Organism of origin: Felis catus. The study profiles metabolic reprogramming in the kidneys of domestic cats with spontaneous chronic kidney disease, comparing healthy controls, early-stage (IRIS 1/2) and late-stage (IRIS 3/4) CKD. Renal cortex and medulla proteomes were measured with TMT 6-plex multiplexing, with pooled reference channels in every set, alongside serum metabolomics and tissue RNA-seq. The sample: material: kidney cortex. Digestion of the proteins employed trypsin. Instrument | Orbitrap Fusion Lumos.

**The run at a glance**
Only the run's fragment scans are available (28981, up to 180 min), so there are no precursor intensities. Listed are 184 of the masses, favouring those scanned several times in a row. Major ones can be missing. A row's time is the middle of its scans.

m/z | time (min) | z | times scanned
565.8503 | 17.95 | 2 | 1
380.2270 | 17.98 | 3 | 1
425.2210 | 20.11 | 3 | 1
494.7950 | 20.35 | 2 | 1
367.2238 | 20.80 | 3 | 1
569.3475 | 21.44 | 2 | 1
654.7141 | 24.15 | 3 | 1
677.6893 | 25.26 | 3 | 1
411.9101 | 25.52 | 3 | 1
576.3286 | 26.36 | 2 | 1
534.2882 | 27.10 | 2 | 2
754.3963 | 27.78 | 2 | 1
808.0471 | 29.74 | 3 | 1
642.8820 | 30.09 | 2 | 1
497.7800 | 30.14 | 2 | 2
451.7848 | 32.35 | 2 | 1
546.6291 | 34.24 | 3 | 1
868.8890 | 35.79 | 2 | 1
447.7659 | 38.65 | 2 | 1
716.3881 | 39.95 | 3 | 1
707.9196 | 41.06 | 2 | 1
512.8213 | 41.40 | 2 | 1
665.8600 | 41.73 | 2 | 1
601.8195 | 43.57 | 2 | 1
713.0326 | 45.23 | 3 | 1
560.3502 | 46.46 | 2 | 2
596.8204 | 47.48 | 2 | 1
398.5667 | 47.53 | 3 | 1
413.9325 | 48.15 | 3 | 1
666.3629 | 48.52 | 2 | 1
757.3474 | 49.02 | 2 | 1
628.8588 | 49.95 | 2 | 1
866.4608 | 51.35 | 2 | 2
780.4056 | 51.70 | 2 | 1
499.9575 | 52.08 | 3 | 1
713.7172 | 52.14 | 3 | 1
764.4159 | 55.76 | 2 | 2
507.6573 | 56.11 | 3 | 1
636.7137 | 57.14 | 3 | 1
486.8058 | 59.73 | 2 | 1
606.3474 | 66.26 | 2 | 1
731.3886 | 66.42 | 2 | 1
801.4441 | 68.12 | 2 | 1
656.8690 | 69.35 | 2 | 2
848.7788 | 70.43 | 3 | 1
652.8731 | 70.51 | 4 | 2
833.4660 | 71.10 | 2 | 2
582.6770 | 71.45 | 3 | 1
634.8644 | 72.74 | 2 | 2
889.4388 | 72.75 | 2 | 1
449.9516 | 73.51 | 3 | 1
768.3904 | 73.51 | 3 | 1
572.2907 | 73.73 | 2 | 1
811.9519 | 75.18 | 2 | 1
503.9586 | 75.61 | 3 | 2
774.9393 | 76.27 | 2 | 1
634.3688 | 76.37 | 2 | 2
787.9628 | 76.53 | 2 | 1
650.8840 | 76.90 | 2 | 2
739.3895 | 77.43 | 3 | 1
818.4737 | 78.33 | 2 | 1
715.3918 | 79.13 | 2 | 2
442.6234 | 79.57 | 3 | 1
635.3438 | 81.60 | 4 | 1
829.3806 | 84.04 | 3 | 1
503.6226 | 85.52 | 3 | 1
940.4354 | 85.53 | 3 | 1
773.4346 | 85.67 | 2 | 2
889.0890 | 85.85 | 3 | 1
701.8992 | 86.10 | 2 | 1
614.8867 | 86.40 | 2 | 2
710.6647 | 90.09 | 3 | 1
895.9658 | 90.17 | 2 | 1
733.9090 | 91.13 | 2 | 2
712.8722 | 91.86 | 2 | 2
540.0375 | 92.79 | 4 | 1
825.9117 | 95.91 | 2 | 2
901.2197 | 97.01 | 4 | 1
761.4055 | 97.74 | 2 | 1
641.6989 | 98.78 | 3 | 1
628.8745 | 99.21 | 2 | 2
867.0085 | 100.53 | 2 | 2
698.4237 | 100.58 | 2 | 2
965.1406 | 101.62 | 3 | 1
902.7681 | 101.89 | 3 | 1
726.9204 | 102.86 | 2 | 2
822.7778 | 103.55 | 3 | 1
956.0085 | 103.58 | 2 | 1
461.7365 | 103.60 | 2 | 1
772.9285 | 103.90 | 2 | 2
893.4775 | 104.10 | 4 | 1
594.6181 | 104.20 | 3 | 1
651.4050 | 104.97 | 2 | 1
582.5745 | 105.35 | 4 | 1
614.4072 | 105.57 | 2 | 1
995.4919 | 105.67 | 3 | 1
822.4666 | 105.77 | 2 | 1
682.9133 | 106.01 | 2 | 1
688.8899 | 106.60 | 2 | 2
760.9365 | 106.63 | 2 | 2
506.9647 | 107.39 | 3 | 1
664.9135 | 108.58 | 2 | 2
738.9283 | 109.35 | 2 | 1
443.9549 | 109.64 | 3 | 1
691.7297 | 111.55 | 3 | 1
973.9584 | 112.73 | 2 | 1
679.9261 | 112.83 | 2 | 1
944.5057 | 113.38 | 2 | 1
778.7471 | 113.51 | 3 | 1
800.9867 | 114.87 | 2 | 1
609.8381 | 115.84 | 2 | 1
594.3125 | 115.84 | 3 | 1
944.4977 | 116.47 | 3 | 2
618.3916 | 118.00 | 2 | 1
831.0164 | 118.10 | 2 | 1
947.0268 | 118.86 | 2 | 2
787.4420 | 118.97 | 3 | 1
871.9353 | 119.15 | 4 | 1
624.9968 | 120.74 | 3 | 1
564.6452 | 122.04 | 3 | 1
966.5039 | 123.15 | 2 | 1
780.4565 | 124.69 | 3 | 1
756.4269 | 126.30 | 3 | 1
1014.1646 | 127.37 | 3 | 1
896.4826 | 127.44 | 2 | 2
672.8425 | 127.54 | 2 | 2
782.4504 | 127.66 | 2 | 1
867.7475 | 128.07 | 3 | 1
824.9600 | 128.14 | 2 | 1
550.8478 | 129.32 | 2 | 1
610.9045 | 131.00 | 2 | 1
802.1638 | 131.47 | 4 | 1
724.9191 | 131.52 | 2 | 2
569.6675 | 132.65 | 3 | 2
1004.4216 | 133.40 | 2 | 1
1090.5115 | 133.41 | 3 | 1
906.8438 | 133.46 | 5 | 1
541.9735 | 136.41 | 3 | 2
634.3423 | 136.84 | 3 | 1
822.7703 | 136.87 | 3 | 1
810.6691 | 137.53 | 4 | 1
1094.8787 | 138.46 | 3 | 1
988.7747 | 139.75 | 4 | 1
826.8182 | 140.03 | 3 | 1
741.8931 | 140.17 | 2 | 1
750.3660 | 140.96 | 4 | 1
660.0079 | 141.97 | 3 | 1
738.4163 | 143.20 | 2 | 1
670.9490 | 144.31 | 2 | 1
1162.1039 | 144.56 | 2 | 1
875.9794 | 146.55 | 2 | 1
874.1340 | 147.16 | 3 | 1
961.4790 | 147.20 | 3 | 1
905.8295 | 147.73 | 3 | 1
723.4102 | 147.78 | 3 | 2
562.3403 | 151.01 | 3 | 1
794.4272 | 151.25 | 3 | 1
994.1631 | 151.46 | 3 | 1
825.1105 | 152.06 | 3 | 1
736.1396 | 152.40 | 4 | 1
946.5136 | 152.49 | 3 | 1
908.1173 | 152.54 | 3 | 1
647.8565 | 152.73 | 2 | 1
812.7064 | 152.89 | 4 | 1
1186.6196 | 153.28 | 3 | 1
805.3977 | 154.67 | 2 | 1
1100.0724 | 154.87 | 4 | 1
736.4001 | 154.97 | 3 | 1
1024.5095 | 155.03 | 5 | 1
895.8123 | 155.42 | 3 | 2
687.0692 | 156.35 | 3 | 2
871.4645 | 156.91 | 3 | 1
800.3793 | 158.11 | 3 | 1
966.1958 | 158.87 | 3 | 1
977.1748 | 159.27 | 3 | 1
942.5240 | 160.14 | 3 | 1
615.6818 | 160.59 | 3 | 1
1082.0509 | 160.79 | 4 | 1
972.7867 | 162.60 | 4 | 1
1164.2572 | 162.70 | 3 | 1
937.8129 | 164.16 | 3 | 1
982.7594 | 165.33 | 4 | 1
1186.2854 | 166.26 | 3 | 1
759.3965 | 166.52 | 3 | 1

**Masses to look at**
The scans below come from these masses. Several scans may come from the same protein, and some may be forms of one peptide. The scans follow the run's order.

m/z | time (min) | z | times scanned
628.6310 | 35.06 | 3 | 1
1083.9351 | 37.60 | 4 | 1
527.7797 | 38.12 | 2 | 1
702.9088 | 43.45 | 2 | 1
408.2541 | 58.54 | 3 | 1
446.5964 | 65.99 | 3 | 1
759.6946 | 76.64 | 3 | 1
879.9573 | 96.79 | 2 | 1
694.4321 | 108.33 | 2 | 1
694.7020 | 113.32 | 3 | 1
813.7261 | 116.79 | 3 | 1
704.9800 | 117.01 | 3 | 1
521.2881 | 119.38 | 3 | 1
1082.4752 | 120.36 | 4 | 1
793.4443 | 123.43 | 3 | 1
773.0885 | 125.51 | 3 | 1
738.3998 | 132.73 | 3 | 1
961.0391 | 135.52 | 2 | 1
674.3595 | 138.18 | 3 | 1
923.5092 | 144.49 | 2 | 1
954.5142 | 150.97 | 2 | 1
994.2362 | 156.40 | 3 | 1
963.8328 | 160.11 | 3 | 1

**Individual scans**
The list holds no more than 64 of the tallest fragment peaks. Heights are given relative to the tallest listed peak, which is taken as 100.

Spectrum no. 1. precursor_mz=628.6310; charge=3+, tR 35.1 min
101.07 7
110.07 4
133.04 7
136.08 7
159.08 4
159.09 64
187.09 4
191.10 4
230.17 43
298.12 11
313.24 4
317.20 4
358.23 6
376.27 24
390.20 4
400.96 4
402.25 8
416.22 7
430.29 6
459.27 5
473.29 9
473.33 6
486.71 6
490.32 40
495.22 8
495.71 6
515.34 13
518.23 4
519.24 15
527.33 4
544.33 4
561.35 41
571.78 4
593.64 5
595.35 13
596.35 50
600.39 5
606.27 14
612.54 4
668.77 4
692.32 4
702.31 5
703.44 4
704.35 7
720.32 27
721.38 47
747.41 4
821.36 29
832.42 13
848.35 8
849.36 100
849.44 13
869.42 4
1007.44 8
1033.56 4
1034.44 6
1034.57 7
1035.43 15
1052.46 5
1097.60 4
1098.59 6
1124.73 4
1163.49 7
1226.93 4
Best match: (tmt)-C(cam)ESNEWQC(cam)ANK(tmt)
Assignment confidence: very high, 99%
Matched peaks:
b5	849.36
imm. W	159.09
y4	721.38
intact tag	230.17
y3	561.35
y2	490.32
a5	821.36
b4	720.32
y1	376.27
b6	1035.43
b2	519.24
b3	606.27
y5-NH3	832.42
y5	849.44
y2-NH3	473.29
a6	1007.44
imm. C(cam)	133.04
b7	1163.49
imm. Q	101.07
y4-NH3	704.35
b4-H2O	702.31
b1	390.20
a4	692.32
y3-NH3	544.33

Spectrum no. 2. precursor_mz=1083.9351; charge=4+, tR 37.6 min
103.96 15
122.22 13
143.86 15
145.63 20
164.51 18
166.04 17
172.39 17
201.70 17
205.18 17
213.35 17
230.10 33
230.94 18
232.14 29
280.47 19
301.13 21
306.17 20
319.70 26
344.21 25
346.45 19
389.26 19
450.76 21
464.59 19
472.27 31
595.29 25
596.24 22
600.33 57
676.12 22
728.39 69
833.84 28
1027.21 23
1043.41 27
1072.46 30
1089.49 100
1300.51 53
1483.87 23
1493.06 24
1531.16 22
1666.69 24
Best match: (tmt)-NQQQC(cam)SNPC(cam)SEFNGGC(cam)SHIC(cam)APGPN(deam)GAEC(cam)QC(cam)PHEGR as its M+1 isotope
Assignment confidence: high, 90%
Matched peaks:
b7	1089.49
b4	728.39
b3	600.33
y11	1300.51
b2	472.27
b7-NH3	1072.46
y2	232.14
y15 2+	833.84
y8	1043.41
b1	344.21
y5	595.29

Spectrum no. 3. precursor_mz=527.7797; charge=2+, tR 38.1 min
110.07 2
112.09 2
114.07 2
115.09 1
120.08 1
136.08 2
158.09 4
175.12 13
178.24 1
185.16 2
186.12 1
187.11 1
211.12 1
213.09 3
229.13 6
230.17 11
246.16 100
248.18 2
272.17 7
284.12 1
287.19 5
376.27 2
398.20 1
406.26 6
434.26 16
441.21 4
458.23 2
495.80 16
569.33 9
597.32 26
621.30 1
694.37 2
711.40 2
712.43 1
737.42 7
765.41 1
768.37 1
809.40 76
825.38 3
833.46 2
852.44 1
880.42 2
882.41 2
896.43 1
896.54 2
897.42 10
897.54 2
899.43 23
Best match: (tmt)-GFYPDAR
Assignment confidence: very high, 99%
Matched peaks:
y2	246.16
b5	809.40
b3	597.32
b2	434.26
y1	175.12
intact tag	230.17
a3	569.33
a2	406.26
y2-NH3	229.13
b1	287.19
y1-NH3	158.09
y4-NH3	441.21
internal PD	213.09
y4	458.23
imm. R-NH3	112.09
imm. Y	136.08
b4	694.37
internal PDA	284.12
y5	621.30
y6	768.37
imm. F	120.08

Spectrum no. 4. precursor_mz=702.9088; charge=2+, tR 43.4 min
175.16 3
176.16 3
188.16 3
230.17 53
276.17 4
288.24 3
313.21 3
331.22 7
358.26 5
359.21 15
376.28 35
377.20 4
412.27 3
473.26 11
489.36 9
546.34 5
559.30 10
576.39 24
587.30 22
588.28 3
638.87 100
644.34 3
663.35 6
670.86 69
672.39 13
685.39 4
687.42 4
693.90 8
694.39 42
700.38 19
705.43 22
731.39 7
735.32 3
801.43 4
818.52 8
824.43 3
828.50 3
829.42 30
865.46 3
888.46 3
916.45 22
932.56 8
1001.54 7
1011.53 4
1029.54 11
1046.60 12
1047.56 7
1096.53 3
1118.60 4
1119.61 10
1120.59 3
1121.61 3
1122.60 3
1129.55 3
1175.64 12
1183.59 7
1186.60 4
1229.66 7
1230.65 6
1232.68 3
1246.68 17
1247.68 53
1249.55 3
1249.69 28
Best match: (tmt)-ENNIESIK(tmt)
Assignment confidence: very high, 99%
Matched peaks:
intact tag	230.17
precursor-NH3 2+	694.39
y1	376.28
b5	829.42
y3	576.39
b3	587.30
y4	705.43
b6	916.45
b4	700.38
b1	359.21
a4	672.39
y7	1046.60
b7	1029.54
b2	473.26
a3	559.30
y2	489.36
precursor-H2O 2+	693.90
y6	932.56
y5	818.52
a7	1001.54
a1	331.22
y1-H2O	358.26
y4-H2O	687.42
a5	801.43
b7-H2O	1011.53
a6	888.46

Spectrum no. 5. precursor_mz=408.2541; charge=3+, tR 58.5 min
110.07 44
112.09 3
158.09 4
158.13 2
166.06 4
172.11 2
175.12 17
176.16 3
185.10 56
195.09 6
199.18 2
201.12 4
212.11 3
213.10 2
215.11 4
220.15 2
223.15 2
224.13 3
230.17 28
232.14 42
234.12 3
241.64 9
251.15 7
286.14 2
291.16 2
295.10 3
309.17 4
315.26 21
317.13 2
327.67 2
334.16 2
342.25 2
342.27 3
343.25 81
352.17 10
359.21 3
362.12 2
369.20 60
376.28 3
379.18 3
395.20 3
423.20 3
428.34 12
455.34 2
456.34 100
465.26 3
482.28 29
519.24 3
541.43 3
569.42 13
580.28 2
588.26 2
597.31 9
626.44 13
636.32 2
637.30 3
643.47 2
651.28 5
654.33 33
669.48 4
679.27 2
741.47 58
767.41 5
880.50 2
Best match: (tmt)-LLIGDIHGR
Assignment confidence: very high, 99%
Matched peaks:
b2	456.34
b1	343.25
y3	369.20
b5	741.47
y3 2+	185.10
imm. H	110.07
y2	232.14
y6	654.33
y4	482.28
intact tag	230.17
a1	315.26
y1	175.12
b4	626.44
b3	569.42
a2	428.34
y3-NH3	352.17
y5	597.31
y4 2+	241.64
internal IH	251.15
internal HG	195.09
y7	767.41
y1-NH3	158.09
y2-NH3	215.11
y6-NH3	637.30
y4-NH3	465.26
internal GDIH	423.20
a3	541.43
imm. R-NH3	112.09
y6-H2O	636.32
y5-NH3	580.28
y6 2+	327.67
y8	880.50
internal IH-CO	223.15
internal IGD	286.14

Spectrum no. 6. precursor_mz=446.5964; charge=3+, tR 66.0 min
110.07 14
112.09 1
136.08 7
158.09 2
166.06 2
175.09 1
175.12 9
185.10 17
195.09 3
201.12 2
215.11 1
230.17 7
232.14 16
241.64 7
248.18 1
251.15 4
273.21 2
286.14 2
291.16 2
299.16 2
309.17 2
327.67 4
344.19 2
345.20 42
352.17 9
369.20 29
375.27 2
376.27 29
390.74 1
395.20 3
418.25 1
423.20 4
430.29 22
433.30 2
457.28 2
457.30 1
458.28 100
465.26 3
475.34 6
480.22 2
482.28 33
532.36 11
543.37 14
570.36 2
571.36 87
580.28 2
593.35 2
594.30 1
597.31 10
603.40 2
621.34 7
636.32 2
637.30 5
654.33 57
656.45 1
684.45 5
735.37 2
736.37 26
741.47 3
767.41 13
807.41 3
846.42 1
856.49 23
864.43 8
Compared with scan 5, the neutral mass is about 115.03 Da heavier. Shared peaks include that scan's y3, y3 2+, y4, y4 2+, y5, y6, y6 2+ and y7. Moved by the same mass: scan 5's b1 to 458.28 (b2 here), b2 to 571.36 (b3 here), b3 to 684.45 (b4 here), b4 to 741.47 (b5 here), b5 to 856.49 (b6 here).
Best match: (tmt)-DLLIGDIHGR
Assignment confidence: very high, 99%
Matched peaks:
b2	458.28
b3	571.36
y6	654.33
b1	345.20
y4	482.28
y3	369.20
b6	856.49
a2	430.29
y3 2+	185.10
y2	232.14
a3	543.37
imm. H	110.07
y7	767.41
y5	597.31
y1	175.12
y3-NH3	352.17
intact tag	230.17
y4 2+	241.64
b4	684.45
y6-NH3	637.30
internal IH	251.15
internal GDIH	423.20
y6 2+	327.67
y4-NH3	465.26
b5	741.47
internal HG	195.09
y6-H2O	636.32
internal IGD	286.14
y5 2+	299.16
y5-NH3	580.28
y1-NH3	158.09
y2-NH3	215.11
imm. R-NH3	112.09
a4	656.45

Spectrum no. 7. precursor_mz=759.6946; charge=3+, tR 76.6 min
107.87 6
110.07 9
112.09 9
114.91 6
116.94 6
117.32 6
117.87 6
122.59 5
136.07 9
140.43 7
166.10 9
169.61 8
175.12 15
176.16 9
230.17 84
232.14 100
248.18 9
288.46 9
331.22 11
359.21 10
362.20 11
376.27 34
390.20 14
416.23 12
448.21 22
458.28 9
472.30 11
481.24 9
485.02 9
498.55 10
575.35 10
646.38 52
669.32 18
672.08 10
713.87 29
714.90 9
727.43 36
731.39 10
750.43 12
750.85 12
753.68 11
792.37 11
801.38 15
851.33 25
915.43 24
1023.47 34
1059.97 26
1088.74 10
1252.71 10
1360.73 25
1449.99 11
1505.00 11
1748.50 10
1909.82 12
Best match: (tmt)-C(cam)WC(cam)DK(tmt)EYTLDTN(deam)GR
Assignment confidence: very high, 99%
Matched peaks:
y2	232.14
intact tag	230.17
b12 2+	1023.47
y10 2+	713.87
b4	851.33
b10 2+	915.43
y4	448.21
b6 2+	669.32
y1	175.12
b8 2+	801.38
b1	390.20
b7 2+	750.85
b8-H2O 2+	792.37
a1	362.20
precursor-H2O 3+	753.68
imm. R-NH3	112.09
imm. Y	136.07

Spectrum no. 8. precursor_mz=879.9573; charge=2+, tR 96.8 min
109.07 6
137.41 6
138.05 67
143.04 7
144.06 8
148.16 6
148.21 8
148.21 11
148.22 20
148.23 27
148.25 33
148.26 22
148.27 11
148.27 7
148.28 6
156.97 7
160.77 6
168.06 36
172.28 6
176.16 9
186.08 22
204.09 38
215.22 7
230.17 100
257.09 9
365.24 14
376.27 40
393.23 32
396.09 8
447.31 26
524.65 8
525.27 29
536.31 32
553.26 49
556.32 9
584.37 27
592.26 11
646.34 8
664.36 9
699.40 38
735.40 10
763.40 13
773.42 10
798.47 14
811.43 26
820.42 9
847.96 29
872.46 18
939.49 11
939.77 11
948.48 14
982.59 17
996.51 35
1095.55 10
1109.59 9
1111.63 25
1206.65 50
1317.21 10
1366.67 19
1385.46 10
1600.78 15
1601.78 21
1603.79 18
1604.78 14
Best match: (tmt)-YC(cam)PLGQFQC(cam)K(tmt)
Assignment confidence: very high, 99%
Matched peaks:
intact tag	230.17
y8	1206.65
b2	553.26
y1	376.27
y6	996.51
b1	393.23
y2	536.31
a2	525.27
y4	811.43
y9	1366.67
a1	365.24
b6	948.48
b4	763.40
y5	939.49
a4	735.40
b7	1095.55
y3	664.36
y7	1109.59
b5	820.42

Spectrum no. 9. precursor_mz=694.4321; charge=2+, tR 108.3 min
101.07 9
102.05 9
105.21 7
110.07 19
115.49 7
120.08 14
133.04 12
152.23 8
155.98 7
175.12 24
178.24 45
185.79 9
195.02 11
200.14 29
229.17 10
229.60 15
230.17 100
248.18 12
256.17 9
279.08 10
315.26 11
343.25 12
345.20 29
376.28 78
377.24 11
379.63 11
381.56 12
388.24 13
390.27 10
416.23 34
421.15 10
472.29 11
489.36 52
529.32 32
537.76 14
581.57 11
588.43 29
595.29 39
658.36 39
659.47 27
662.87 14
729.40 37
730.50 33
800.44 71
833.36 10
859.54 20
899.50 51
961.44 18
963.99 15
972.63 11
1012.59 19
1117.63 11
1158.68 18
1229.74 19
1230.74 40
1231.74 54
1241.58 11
Best match: (tmt)-DALEAAVLK(tmt)
Assignment confidence: very high, 99%
Matched peaks:
intact tag	230.17
y1	376.28
b6	800.44
y2	489.36
b7	899.50
b4	658.36
b5	729.40
b2	416.23
y5	730.50
b3	529.32
b1	345.20
y3	588.43
y4	659.47
y6	859.54
b8	1012.59
a2	388.24
y7	972.63
imm. E	102.05

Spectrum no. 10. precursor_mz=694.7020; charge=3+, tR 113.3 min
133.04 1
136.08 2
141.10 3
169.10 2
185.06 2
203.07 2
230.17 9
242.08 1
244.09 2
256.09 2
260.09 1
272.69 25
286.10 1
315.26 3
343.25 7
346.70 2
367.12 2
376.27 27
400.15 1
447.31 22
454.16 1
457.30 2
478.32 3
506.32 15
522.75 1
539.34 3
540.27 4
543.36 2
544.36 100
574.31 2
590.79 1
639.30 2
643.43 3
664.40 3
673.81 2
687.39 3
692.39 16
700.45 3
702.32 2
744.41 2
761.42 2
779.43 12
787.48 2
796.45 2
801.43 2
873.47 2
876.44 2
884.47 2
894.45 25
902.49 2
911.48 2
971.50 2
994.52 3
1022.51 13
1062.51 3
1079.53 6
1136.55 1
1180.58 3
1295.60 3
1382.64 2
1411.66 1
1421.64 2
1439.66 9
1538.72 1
Best match: (tmt)-LYWSDQGTDSGVPAK(tmt)
Assignment confidence: very high, 99%
Matched peaks:
y3	544.36
y1	376.27
y3 2+	272.69
b5	894.45
y2	447.31
b3	692.39
b2	506.32
b6	1022.51
b4	779.43
intact tag	230.17
b11	1439.66
b1	343.25
b7	1079.53
y5	700.45
b9	1295.60
b8	1180.58
a3	664.40
a2	478.32
b7-NH3	1062.51
a6	994.52
internal PA-CO	141.10
y4	643.43
a1	315.26
b4-H2O	761.42
internal SD-H2O	185.06
internal SD	203.07
y6	787.48
b11-H2O	1421.64
imm. Y	136.08
b5-H2O	876.44
b10	1382.64
internal PA	169.10
internal DQ	244.09
internal DSG-H2O	242.08
b12	1538.72
internal DSG	260.09
a11	1411.66

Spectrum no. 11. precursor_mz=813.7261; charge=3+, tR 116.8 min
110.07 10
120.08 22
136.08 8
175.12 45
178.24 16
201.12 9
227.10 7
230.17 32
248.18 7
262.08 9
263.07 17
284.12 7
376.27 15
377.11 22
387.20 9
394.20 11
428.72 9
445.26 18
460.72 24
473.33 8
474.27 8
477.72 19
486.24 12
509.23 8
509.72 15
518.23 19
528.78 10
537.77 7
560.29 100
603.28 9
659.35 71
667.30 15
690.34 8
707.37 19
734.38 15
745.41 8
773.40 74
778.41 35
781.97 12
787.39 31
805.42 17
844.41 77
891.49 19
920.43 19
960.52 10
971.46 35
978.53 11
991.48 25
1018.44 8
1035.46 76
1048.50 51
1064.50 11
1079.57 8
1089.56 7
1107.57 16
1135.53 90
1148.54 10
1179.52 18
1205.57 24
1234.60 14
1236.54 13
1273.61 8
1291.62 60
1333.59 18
Best match: (tmt)-SGADVNM(ox)DIGVSGFGPESAIDR
Assignment confidence: very high, 99%
Matched peaks:
b4	560.29
y11	1135.53
y8	844.41
b8	1035.46
b6	773.40
b5	659.35
y13	1291.62
y10	1048.50
y1	175.12
b8-CH4SO	971.46
intact tag	230.17
y7	787.39
y9	991.48
b10	1205.57
imm. F	120.08
internal NM(ox)D	377.11
b7	920.43
b3	445.26
internal M(ox)D	263.07
y12	1234.60
y7 2+	394.20
b9	1148.54
internal NM(ox)	262.08
y4	474.27
y6	690.34
y13-H2O	1273.61
b8-NH3	1018.44
a6	745.41
internal PE	227.10
internal GPE	284.12

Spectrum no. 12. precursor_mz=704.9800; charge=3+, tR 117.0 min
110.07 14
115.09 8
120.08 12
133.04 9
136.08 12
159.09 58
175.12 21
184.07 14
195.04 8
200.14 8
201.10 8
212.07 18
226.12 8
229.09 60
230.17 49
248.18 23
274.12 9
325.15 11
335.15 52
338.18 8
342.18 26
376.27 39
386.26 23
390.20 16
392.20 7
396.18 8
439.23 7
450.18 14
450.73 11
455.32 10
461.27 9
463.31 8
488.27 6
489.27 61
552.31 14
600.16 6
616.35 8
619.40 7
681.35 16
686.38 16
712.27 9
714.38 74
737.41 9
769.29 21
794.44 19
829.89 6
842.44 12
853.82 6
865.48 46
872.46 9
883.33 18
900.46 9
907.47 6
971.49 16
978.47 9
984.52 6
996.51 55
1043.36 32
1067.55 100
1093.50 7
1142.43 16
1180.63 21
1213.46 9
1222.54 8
Best match: (tmt)-C(cam)VPQWAVC(cam)NGFDDC(cam)R
Assignment confidence: very high, 99%
Matched peaks:
b4	714.38
b2	489.27
imm. W	159.09
y2	335.15
intact tag	230.17
y8	1043.36
y1	175.12
y6	769.29
y7	883.33
y9	1142.43
a4	686.38
b1	390.20
b6	971.49
y3	450.18
imm. F	120.08
imm. C(cam)	133.04
a2	461.27
a5	872.46
y5	712.27
y10	1213.46
b5	900.46

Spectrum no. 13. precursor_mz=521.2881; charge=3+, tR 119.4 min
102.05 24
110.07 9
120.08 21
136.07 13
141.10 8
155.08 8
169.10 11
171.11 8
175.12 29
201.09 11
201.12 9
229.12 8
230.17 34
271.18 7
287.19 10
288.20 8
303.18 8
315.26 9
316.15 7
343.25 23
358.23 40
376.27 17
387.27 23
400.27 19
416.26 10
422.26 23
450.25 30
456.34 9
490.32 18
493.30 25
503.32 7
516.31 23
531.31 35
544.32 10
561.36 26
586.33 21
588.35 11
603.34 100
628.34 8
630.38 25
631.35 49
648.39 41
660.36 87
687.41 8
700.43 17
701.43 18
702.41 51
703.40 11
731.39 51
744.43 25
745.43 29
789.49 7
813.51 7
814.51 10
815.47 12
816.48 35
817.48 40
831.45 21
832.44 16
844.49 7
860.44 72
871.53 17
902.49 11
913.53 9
Best match: (tmt)-IGMEAEVSEVIR
Assignment confidence: very high, 99%
Matched peaks:
y5	603.34
b4	660.36
b6	860.44
y6	702.41
b5	731.39
b3	531.31
intact tag	230.17
y1	175.12
imm. E	102.05
y3	387.27
b1	343.25
y4	516.31
y7	831.45
b2	400.27
a6	832.44
y8	902.49
internal EA	201.09
internal EV-CO	201.12
a1	315.26
y2	288.20
internal EV	229.12
internal EVS	316.15
a3	503.32
y2-NH3	271.18
Probably mixed in: (tmt)-LFASPAISQLQR [z=3] - y2 303.18, y3 416.26, b2 490.32, y4 544.32, b3 561.36, y5 631.35, b4 648.39, y6 744.43, y7 815.47, b6 816.48

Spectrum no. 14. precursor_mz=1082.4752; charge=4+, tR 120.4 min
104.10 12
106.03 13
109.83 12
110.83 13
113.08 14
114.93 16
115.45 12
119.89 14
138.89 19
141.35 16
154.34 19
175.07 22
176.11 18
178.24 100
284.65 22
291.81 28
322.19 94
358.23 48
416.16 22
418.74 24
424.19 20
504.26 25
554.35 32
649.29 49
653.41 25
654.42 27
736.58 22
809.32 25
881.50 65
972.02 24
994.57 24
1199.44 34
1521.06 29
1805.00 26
Best match: (tmt)-QPVVNNPC(cam)GTNN(deam)GGC(cam)SHLC(cam)LITAGGNGFTC(cam)EC(cam)PDDFR as its M+1 isotope
Assignment confidence: very low, 35%
Close rivals: (tmt)-QPVVNNPC(cam)GTNNGGC(cam)SHLC(cam)LITAGGN(deam)GFTC(cam)EC(cam)PDDFR as its M+1 isotope - very low, 20%; (tmt)-QPVVNNPC(cam)GTN(deam)NGGC(cam)SHLC(cam)LITAGGNGFTC(cam)EC(cam)PDDFR as its M+1 isotope - very low, 5%
Matched peaks under the best match:
y2	322.19
b6	881.50
y5	649.29
b1	358.23
y9	1199.44
b3	554.35
b4 M+1	654.42
b4	653.41
y6	809.32
internal PC(cam)GT	416.16

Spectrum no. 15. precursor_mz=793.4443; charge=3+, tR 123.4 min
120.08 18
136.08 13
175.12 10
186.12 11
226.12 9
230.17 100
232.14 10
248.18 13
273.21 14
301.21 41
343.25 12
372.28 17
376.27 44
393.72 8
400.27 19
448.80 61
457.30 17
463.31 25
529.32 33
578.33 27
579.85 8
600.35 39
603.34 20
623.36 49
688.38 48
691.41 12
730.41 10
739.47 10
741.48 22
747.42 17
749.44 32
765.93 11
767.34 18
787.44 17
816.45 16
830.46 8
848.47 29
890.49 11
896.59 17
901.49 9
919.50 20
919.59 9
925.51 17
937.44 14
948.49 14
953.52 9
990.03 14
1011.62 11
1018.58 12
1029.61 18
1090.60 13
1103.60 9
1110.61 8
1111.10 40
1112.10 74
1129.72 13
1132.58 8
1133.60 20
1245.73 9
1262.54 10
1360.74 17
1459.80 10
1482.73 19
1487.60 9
Best match: (tmt)-AVEAFTAVDSFDYK(tmt)K(tmt)
Assignment confidence: very high, 99%
Matched peaks:
intact tag	230.17
y3 2+	448.80
y6 2+	623.36
y1	376.27
b1	301.21
b4	600.35
b3	529.32
b6	848.47
b9	1133.60
b7	919.50
b2	400.27
b12	1482.73
imm. F	120.08
a2	372.28
y7	1360.74
precursor-H2O 3+	787.44
y3	896.59
y12 2+	925.51
b5	747.42
y10 2+	816.45
y13 2+	990.03
a1	273.21
imm. Y	136.08
b8	1018.58
y4	1011.62
y9 2+	765.93
y8 2+	730.41
b7-H2O	901.49
y6	1245.73
y5 2+	579.85
b6-H2O	830.46

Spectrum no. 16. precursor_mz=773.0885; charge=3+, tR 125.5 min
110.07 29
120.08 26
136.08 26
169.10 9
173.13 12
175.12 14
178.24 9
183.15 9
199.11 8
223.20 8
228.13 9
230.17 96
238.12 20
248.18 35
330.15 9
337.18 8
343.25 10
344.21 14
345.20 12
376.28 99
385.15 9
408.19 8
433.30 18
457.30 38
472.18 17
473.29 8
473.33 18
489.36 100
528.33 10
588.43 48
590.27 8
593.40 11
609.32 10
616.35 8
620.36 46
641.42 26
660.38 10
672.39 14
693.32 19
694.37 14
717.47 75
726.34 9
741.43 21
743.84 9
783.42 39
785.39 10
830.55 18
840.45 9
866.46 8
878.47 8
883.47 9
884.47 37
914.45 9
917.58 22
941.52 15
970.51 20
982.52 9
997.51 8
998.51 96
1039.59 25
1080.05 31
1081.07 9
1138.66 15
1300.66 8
Best match: (tmt)-NLYYTNPGTM(ox)SIEVLK(tmt)
Assignment confidence: very high, 99%
Matched peaks:
y2	489.36
y1	376.28
b6	998.51
intact tag	230.17
y4	717.47
y3	588.43
b3	620.36
b4	783.42
b2	457.30
b5	884.47
imm. Y	136.08
y6	917.58
a6	970.51
y5	830.55
b1	344.21
y10 2+	660.38
y13-H2O 2+	840.45
b5-H2O	866.46

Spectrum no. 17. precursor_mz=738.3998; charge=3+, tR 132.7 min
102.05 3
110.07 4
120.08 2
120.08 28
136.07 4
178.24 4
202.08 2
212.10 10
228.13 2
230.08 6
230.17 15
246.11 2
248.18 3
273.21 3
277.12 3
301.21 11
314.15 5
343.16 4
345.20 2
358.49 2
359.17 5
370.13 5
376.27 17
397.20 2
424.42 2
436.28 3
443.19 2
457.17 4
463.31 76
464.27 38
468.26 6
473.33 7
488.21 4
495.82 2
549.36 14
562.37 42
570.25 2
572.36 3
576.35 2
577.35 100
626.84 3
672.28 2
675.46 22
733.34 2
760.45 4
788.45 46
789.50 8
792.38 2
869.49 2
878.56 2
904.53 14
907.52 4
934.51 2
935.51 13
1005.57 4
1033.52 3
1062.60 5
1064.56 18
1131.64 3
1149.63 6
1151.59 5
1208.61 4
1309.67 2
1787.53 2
Best match: (tmt)-AYIPNFESGTN(deam)NLVSK(tmt)
Assignment confidence: high, 95%
Matched peaks:
b3	577.35
y2	463.31
b5	788.45
y3	562.37
b2	464.27
imm. F	120.08
y4	675.46
b7	1064.56
y1	376.27
intact tag	230.17
a3	549.36
y6	904.53
b6	935.51
b1	301.21
internal PN	212.10
y5	789.50
internal N(deam)N	230.08
y9	1149.63
internal PNF	359.17
y8	1062.60
b8	1151.59
a6	907.52
b9	1208.61
internal N(deam)NL	343.16
y7	1005.57
internal PNFE	488.21
a5	760.45
imm. Y	136.07
a2	436.28
internal FE	277.12
a1	273.21
imm. E	102.05
internal SGT	246.11
b10	1309.67
internal N(deam)N-CO	202.08
internal NL	228.13

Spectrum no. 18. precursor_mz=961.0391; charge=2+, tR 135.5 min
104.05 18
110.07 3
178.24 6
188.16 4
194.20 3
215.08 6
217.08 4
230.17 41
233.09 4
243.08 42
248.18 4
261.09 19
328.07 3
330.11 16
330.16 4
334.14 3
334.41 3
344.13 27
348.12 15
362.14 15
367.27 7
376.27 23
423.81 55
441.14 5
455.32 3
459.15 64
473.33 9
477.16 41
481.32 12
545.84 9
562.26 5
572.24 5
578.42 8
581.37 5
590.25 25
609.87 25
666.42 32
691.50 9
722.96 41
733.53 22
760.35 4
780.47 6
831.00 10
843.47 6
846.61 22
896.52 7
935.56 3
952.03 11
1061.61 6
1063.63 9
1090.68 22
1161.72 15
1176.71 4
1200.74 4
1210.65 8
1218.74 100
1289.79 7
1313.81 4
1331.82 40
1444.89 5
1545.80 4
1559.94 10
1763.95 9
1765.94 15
Best match: (ac)-SMTDLLGAEDIK(tmt)K(tmt)
Assignment confidence: very high, 99%
Matched peaks:
y7	1218.74
b4-H2O	459.15
b2-H2O	243.08
intact tag	230.17
b4	477.16
y9 2+	722.96
y8	1331.82
y8 2+	666.42
b3-H2O	344.13
b5	590.25
y7 2+	609.87
y1	376.27
y3	846.61
y5	1090.68
y2	733.53
b2	261.09
imm. M	104.05
internal MTD-H2O	330.11
y6	1161.72
internal MTD	348.12
b3	362.14
precursor-H2O 2+	952.03
y10	1559.94
y11 2+	831.00
y12 2+	896.52
y10 2+	780.47
b5-H2O	572.24
a5	562.26
y6 2+	581.37
y7-H2O	1200.74
a2	233.09
internal TDL	330.16
y8-H2O	1313.81
internal TD	217.08
b12	1545.80
b7	760.35
a3	334.14

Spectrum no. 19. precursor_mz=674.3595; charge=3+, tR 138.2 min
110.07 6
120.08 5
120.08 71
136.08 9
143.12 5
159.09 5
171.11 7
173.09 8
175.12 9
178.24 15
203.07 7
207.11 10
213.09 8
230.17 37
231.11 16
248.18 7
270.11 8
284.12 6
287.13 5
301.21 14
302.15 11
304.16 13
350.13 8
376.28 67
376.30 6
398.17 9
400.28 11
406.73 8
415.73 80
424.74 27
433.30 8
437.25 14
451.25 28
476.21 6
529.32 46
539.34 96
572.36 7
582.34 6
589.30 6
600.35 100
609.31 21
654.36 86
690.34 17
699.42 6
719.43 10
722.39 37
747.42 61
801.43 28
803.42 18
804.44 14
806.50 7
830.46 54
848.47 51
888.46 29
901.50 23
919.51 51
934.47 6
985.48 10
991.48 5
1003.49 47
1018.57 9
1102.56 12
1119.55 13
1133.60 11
Compared with scan 15, this peptide measures about 357.25 Da lighter. The peaks in common include scan 15's b3, b4, b5, b6, b7, b8, b9 and y1. Moved by the same mass: scan 15's y3 to 539.34 (y2 here), y4 to 654.36 (y3 here), y6 to 888.46 (y5 here), y7 to 1003.49 (y6 here).
Best match: (tmt)-AVEAFTAVDSFDYK(tmt)
Assignment confidence: very high, 99%
Matched peaks:
b4	600.35
y2	539.34
y3	654.36
imm. F	120.08
y1	376.28
b5	747.42
b6-H2O	830.46
b7	919.51
b6	848.47
y6	1003.49
b3	529.32
intact tag	230.17
y5	888.46
y4	801.43
b7-H2O	901.50
b1	301.21
y7	1102.56
b9	1133.60
b2	400.28
y6-H2O	985.48
a5	719.43
b8	1018.57
imm. Y	136.08
internal DSF	350.13
internal TA	173.09
a4	572.36
internal AV	171.11
internal DS	203.07
b4-H2O	582.34
internal AV-CO	143.12

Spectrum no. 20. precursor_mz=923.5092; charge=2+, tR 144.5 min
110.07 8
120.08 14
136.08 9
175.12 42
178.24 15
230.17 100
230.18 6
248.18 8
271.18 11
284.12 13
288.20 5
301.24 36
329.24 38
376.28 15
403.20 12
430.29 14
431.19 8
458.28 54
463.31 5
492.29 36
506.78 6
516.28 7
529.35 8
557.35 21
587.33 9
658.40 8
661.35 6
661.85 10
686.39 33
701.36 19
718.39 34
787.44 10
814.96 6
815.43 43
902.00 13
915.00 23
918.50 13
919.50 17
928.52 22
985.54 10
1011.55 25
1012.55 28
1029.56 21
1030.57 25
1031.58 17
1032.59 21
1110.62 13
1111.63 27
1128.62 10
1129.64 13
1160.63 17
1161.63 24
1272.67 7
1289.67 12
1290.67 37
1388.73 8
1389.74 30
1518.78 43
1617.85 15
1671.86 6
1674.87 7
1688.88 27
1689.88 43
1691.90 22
Best match: (tmt)-VEVEEITVPEGFLR
Assignment confidence: very high, 99%
Matched peaks:
intact tag	230.17
b2	458.28
b5	815.43
y1	175.12
b1	329.24
a1	301.24
y4	492.29
y6	718.39
b4	686.39
b7-H2O M+1	1012.55
b7 M+1	1030.57
b7-H2O	1011.55
precursor-NH3 2+	915.00
b6	928.52
b3	557.35
b7	1029.56
y9 M+1	1032.59
y6-NH3	701.36
y10	1160.63
y9	1031.58
imm. F	120.08
a2	430.29
internal PEG	284.12
b8-H2O	1110.62
y8	918.50
y11	1289.67
y2-NH3	271.18
a5	787.44
b8	1128.62
y12	1388.73
a3	529.35
a4	658.40
internal PEGF	431.19
y2	288.20

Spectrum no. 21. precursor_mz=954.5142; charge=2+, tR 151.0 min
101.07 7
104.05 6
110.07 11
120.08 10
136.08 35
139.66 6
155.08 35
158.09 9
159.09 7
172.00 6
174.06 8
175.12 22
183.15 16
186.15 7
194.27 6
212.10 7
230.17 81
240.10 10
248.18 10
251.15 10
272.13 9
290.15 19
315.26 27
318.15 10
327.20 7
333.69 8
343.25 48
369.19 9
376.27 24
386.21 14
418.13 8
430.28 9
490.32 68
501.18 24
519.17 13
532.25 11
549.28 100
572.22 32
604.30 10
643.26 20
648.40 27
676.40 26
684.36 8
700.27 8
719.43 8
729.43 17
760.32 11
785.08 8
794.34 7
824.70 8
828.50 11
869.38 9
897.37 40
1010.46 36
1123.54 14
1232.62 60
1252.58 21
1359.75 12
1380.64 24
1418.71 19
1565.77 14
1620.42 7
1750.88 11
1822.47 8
Best match: (tmt)-IFWPSGITIDYPNR
Assignment confidence: high, 90%
Matched peaks:
y4	549.28
intact tag	230.17
b2	490.32
y11	1232.62
b1	343.25
imm. Y	136.08
a1	315.26
a3	648.40
b3	676.40
y1	175.12
y12	1418.71
y13	1565.77
y3	386.21
b10	1359.75
y4-NH3	532.25
imm. F	120.08
y3-NH3	369.19
y2-NH3	272.13
y1-NH3	158.09
imm. W	159.09
internal PN	212.10

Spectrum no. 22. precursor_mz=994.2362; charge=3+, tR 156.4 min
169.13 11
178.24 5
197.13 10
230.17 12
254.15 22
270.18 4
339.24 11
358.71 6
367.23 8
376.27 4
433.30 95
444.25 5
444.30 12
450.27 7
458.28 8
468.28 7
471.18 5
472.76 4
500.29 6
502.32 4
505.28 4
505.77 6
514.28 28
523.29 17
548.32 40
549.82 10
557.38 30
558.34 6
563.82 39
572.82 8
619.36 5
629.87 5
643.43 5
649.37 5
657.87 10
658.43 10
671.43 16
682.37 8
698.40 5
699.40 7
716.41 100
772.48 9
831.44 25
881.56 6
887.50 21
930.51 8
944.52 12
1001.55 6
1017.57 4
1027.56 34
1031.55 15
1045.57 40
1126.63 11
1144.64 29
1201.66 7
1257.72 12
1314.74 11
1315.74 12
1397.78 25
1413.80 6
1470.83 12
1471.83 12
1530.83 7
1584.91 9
Best match: (tmt)-TLITNDGTVLGVGIPVGITVDPAN(deam)GK(tmt)
Assignment confidence: very high, 99%
Matched peaks:
y5	716.41
y2	433.30
y3	548.32
b8	1045.57
y9-H2O 2+	563.82
b8-H2O	1027.56
b3	557.38
b9	1144.64
y6	831.44
y12	1397.78
internal PVG	254.15
b6	887.50
y8	1031.55
b10	1257.72
b7	944.52
b2	444.30
b13 M+1	1471.83
b11 M+1	1315.74
intact tag	230.17
b13	1470.83
internal PV-CO	169.13
b11	1314.74
b9-H2O	1126.63
b4	658.43
internal PV	197.13
b5	772.48
internal VGIP	367.23
y7	930.51
y9 2+	572.82
y12 2+	699.40
y10	1201.66
internal PVGIT	468.28
b12	1413.80
y5 2+	358.71
y4	619.36
a8	1017.57
y1	376.27
internal VLG	270.18

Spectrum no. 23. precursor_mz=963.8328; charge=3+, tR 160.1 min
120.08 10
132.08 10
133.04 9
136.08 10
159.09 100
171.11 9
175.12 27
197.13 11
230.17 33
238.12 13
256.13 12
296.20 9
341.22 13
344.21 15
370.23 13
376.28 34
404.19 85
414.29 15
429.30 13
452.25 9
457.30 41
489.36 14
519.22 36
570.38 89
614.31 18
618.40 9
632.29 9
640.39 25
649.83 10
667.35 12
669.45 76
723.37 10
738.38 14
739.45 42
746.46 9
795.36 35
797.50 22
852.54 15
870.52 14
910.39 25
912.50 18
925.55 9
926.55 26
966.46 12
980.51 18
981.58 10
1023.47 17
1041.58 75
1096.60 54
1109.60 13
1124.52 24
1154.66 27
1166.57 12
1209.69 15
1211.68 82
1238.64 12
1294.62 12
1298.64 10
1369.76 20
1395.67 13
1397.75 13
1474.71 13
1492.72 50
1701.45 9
Best match: (tmt)-NILVQEDLGWPTGLTIDYLN(deam)NDR
Assignment confidence: very high, 99%
Matched peaks:
imm. W	159.09
b3	570.38
y3	404.19
b9	1211.68
b4	669.45
b7	1041.58
y13	1492.72
b2	457.30
y4	519.22
y6	795.36
intact tag	230.17
b8	1154.66
y1	175.12
b6	926.55
y7	910.39
y9	1124.52
b5	797.50
y8	1023.47
b1	344.21
y13-H2O	1474.71
y12	1395.67
internal LVQ	341.22
internal PTG-H2O	238.12
a2	429.30
y11	1294.62
internal PTG	256.13
imm. Y	136.08
internal LG	171.11

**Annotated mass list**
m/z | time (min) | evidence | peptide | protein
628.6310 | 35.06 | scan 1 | (tmt)-C(cam)ESNEWQC(cam)ANK(tmt) | LRP2
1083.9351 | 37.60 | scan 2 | (tmt)-NQQQC(cam)SNPC(cam)SEFNGGC(cam)SHIC(cam)APGPN(deam)GAEC(cam)QC(cam)PHEGR as its M+1 isotope | LRP2
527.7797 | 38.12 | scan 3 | (tmt)-GFYPDAR | PVALB
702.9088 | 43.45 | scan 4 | (tmt)-ENNIESIK(tmt) | LRP2
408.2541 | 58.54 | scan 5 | (tmt)-LLIGDIHGR | LRP2
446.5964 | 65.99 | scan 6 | (tmt)-DLLIGDIHGR | LRP2
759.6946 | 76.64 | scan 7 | (tmt)-C(cam)WC(cam)DK(tmt)EYTLDTN(deam)GR | LRP2
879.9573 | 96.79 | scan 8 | (tmt)-YC(cam)PLGQFQC(cam)K(tmt) | LRP2
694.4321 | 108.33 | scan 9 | (tmt)-DALEAAVLK(tmt) | FAM120A
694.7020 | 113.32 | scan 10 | (tmt)-LYWSDQGTDSGVPAK(tmt) | LRP2
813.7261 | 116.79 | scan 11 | (tmt)-SGADVNM(ox)DIGVSGFGPESAIDR | LRP2
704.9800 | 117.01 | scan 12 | (tmt)-C(cam)VPQWAVC(cam)NGFDDC(cam)R | LRP2
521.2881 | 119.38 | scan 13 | (tmt)-IGMEAEVSEVIR | LRP2
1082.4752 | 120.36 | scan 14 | (tmt)-QPVVNNPC(cam)GTNN(deam)GGC(cam)SHLC(cam)LITAGGNGFTC(cam)EC(cam)PDDFR as its M+1 isotope (only a guess) | LRP2, if the peptide is right
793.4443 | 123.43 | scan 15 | (tmt)-AVEAFTAVDSFDYK(tmt)K(tmt) | PVALB
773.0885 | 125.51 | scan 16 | (tmt)-NLYYTNPGTM(ox)SIEVLK(tmt) | LRP2
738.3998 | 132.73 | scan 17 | (tmt)-AYIPNFESGTN(deam)NLVSK(tmt) | LRP2
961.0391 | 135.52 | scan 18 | (ac)-SMTDLLGAEDIK(tmt)K(tmt) | PVALB
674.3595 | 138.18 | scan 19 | (tmt)-AVEAFTAVDSFDYK(tmt) | PVALB
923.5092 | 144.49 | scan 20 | (tmt)-VEVEEITVPEGFLR | FCSK
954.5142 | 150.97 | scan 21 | (tmt)-IFWPSGITIDYPNR | LRP2
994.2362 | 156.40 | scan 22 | (tmt)-TLITNDGTVLGVGIPVGITVDPAN(deam)GK(tmt) | LRP2
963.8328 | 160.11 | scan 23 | (tmt)-NILVQEDLGWPTGLTIDYLN(deam)NDR | LRP2

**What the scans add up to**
- Scans 1, 2, 4, 5, 6, 7, 8, 10, 11, 12, 13, 16, 17, 21, 22 and 23: 16 peptides of EGF-like domain-containing protein (LRP2, A0ABI8A380). These scans cover residues 403-412, 1416-1429, 1600-1613, 1837-1852, 1862-1902, 2262-2273, 2647-2682, 3552-3561, 3594-3604, 3690-3704, 4116-4131, 4219-4241, 4249-4256 and 4478-4499 of its 4651 residues. Scan 14 may belong here too.
- Scans 3, 15, 18 and 19: 4 peptides of Parvalbumin alpha (PVALB, P80079). These scans cover residues 2-29 and 70-76 of its 110 residues.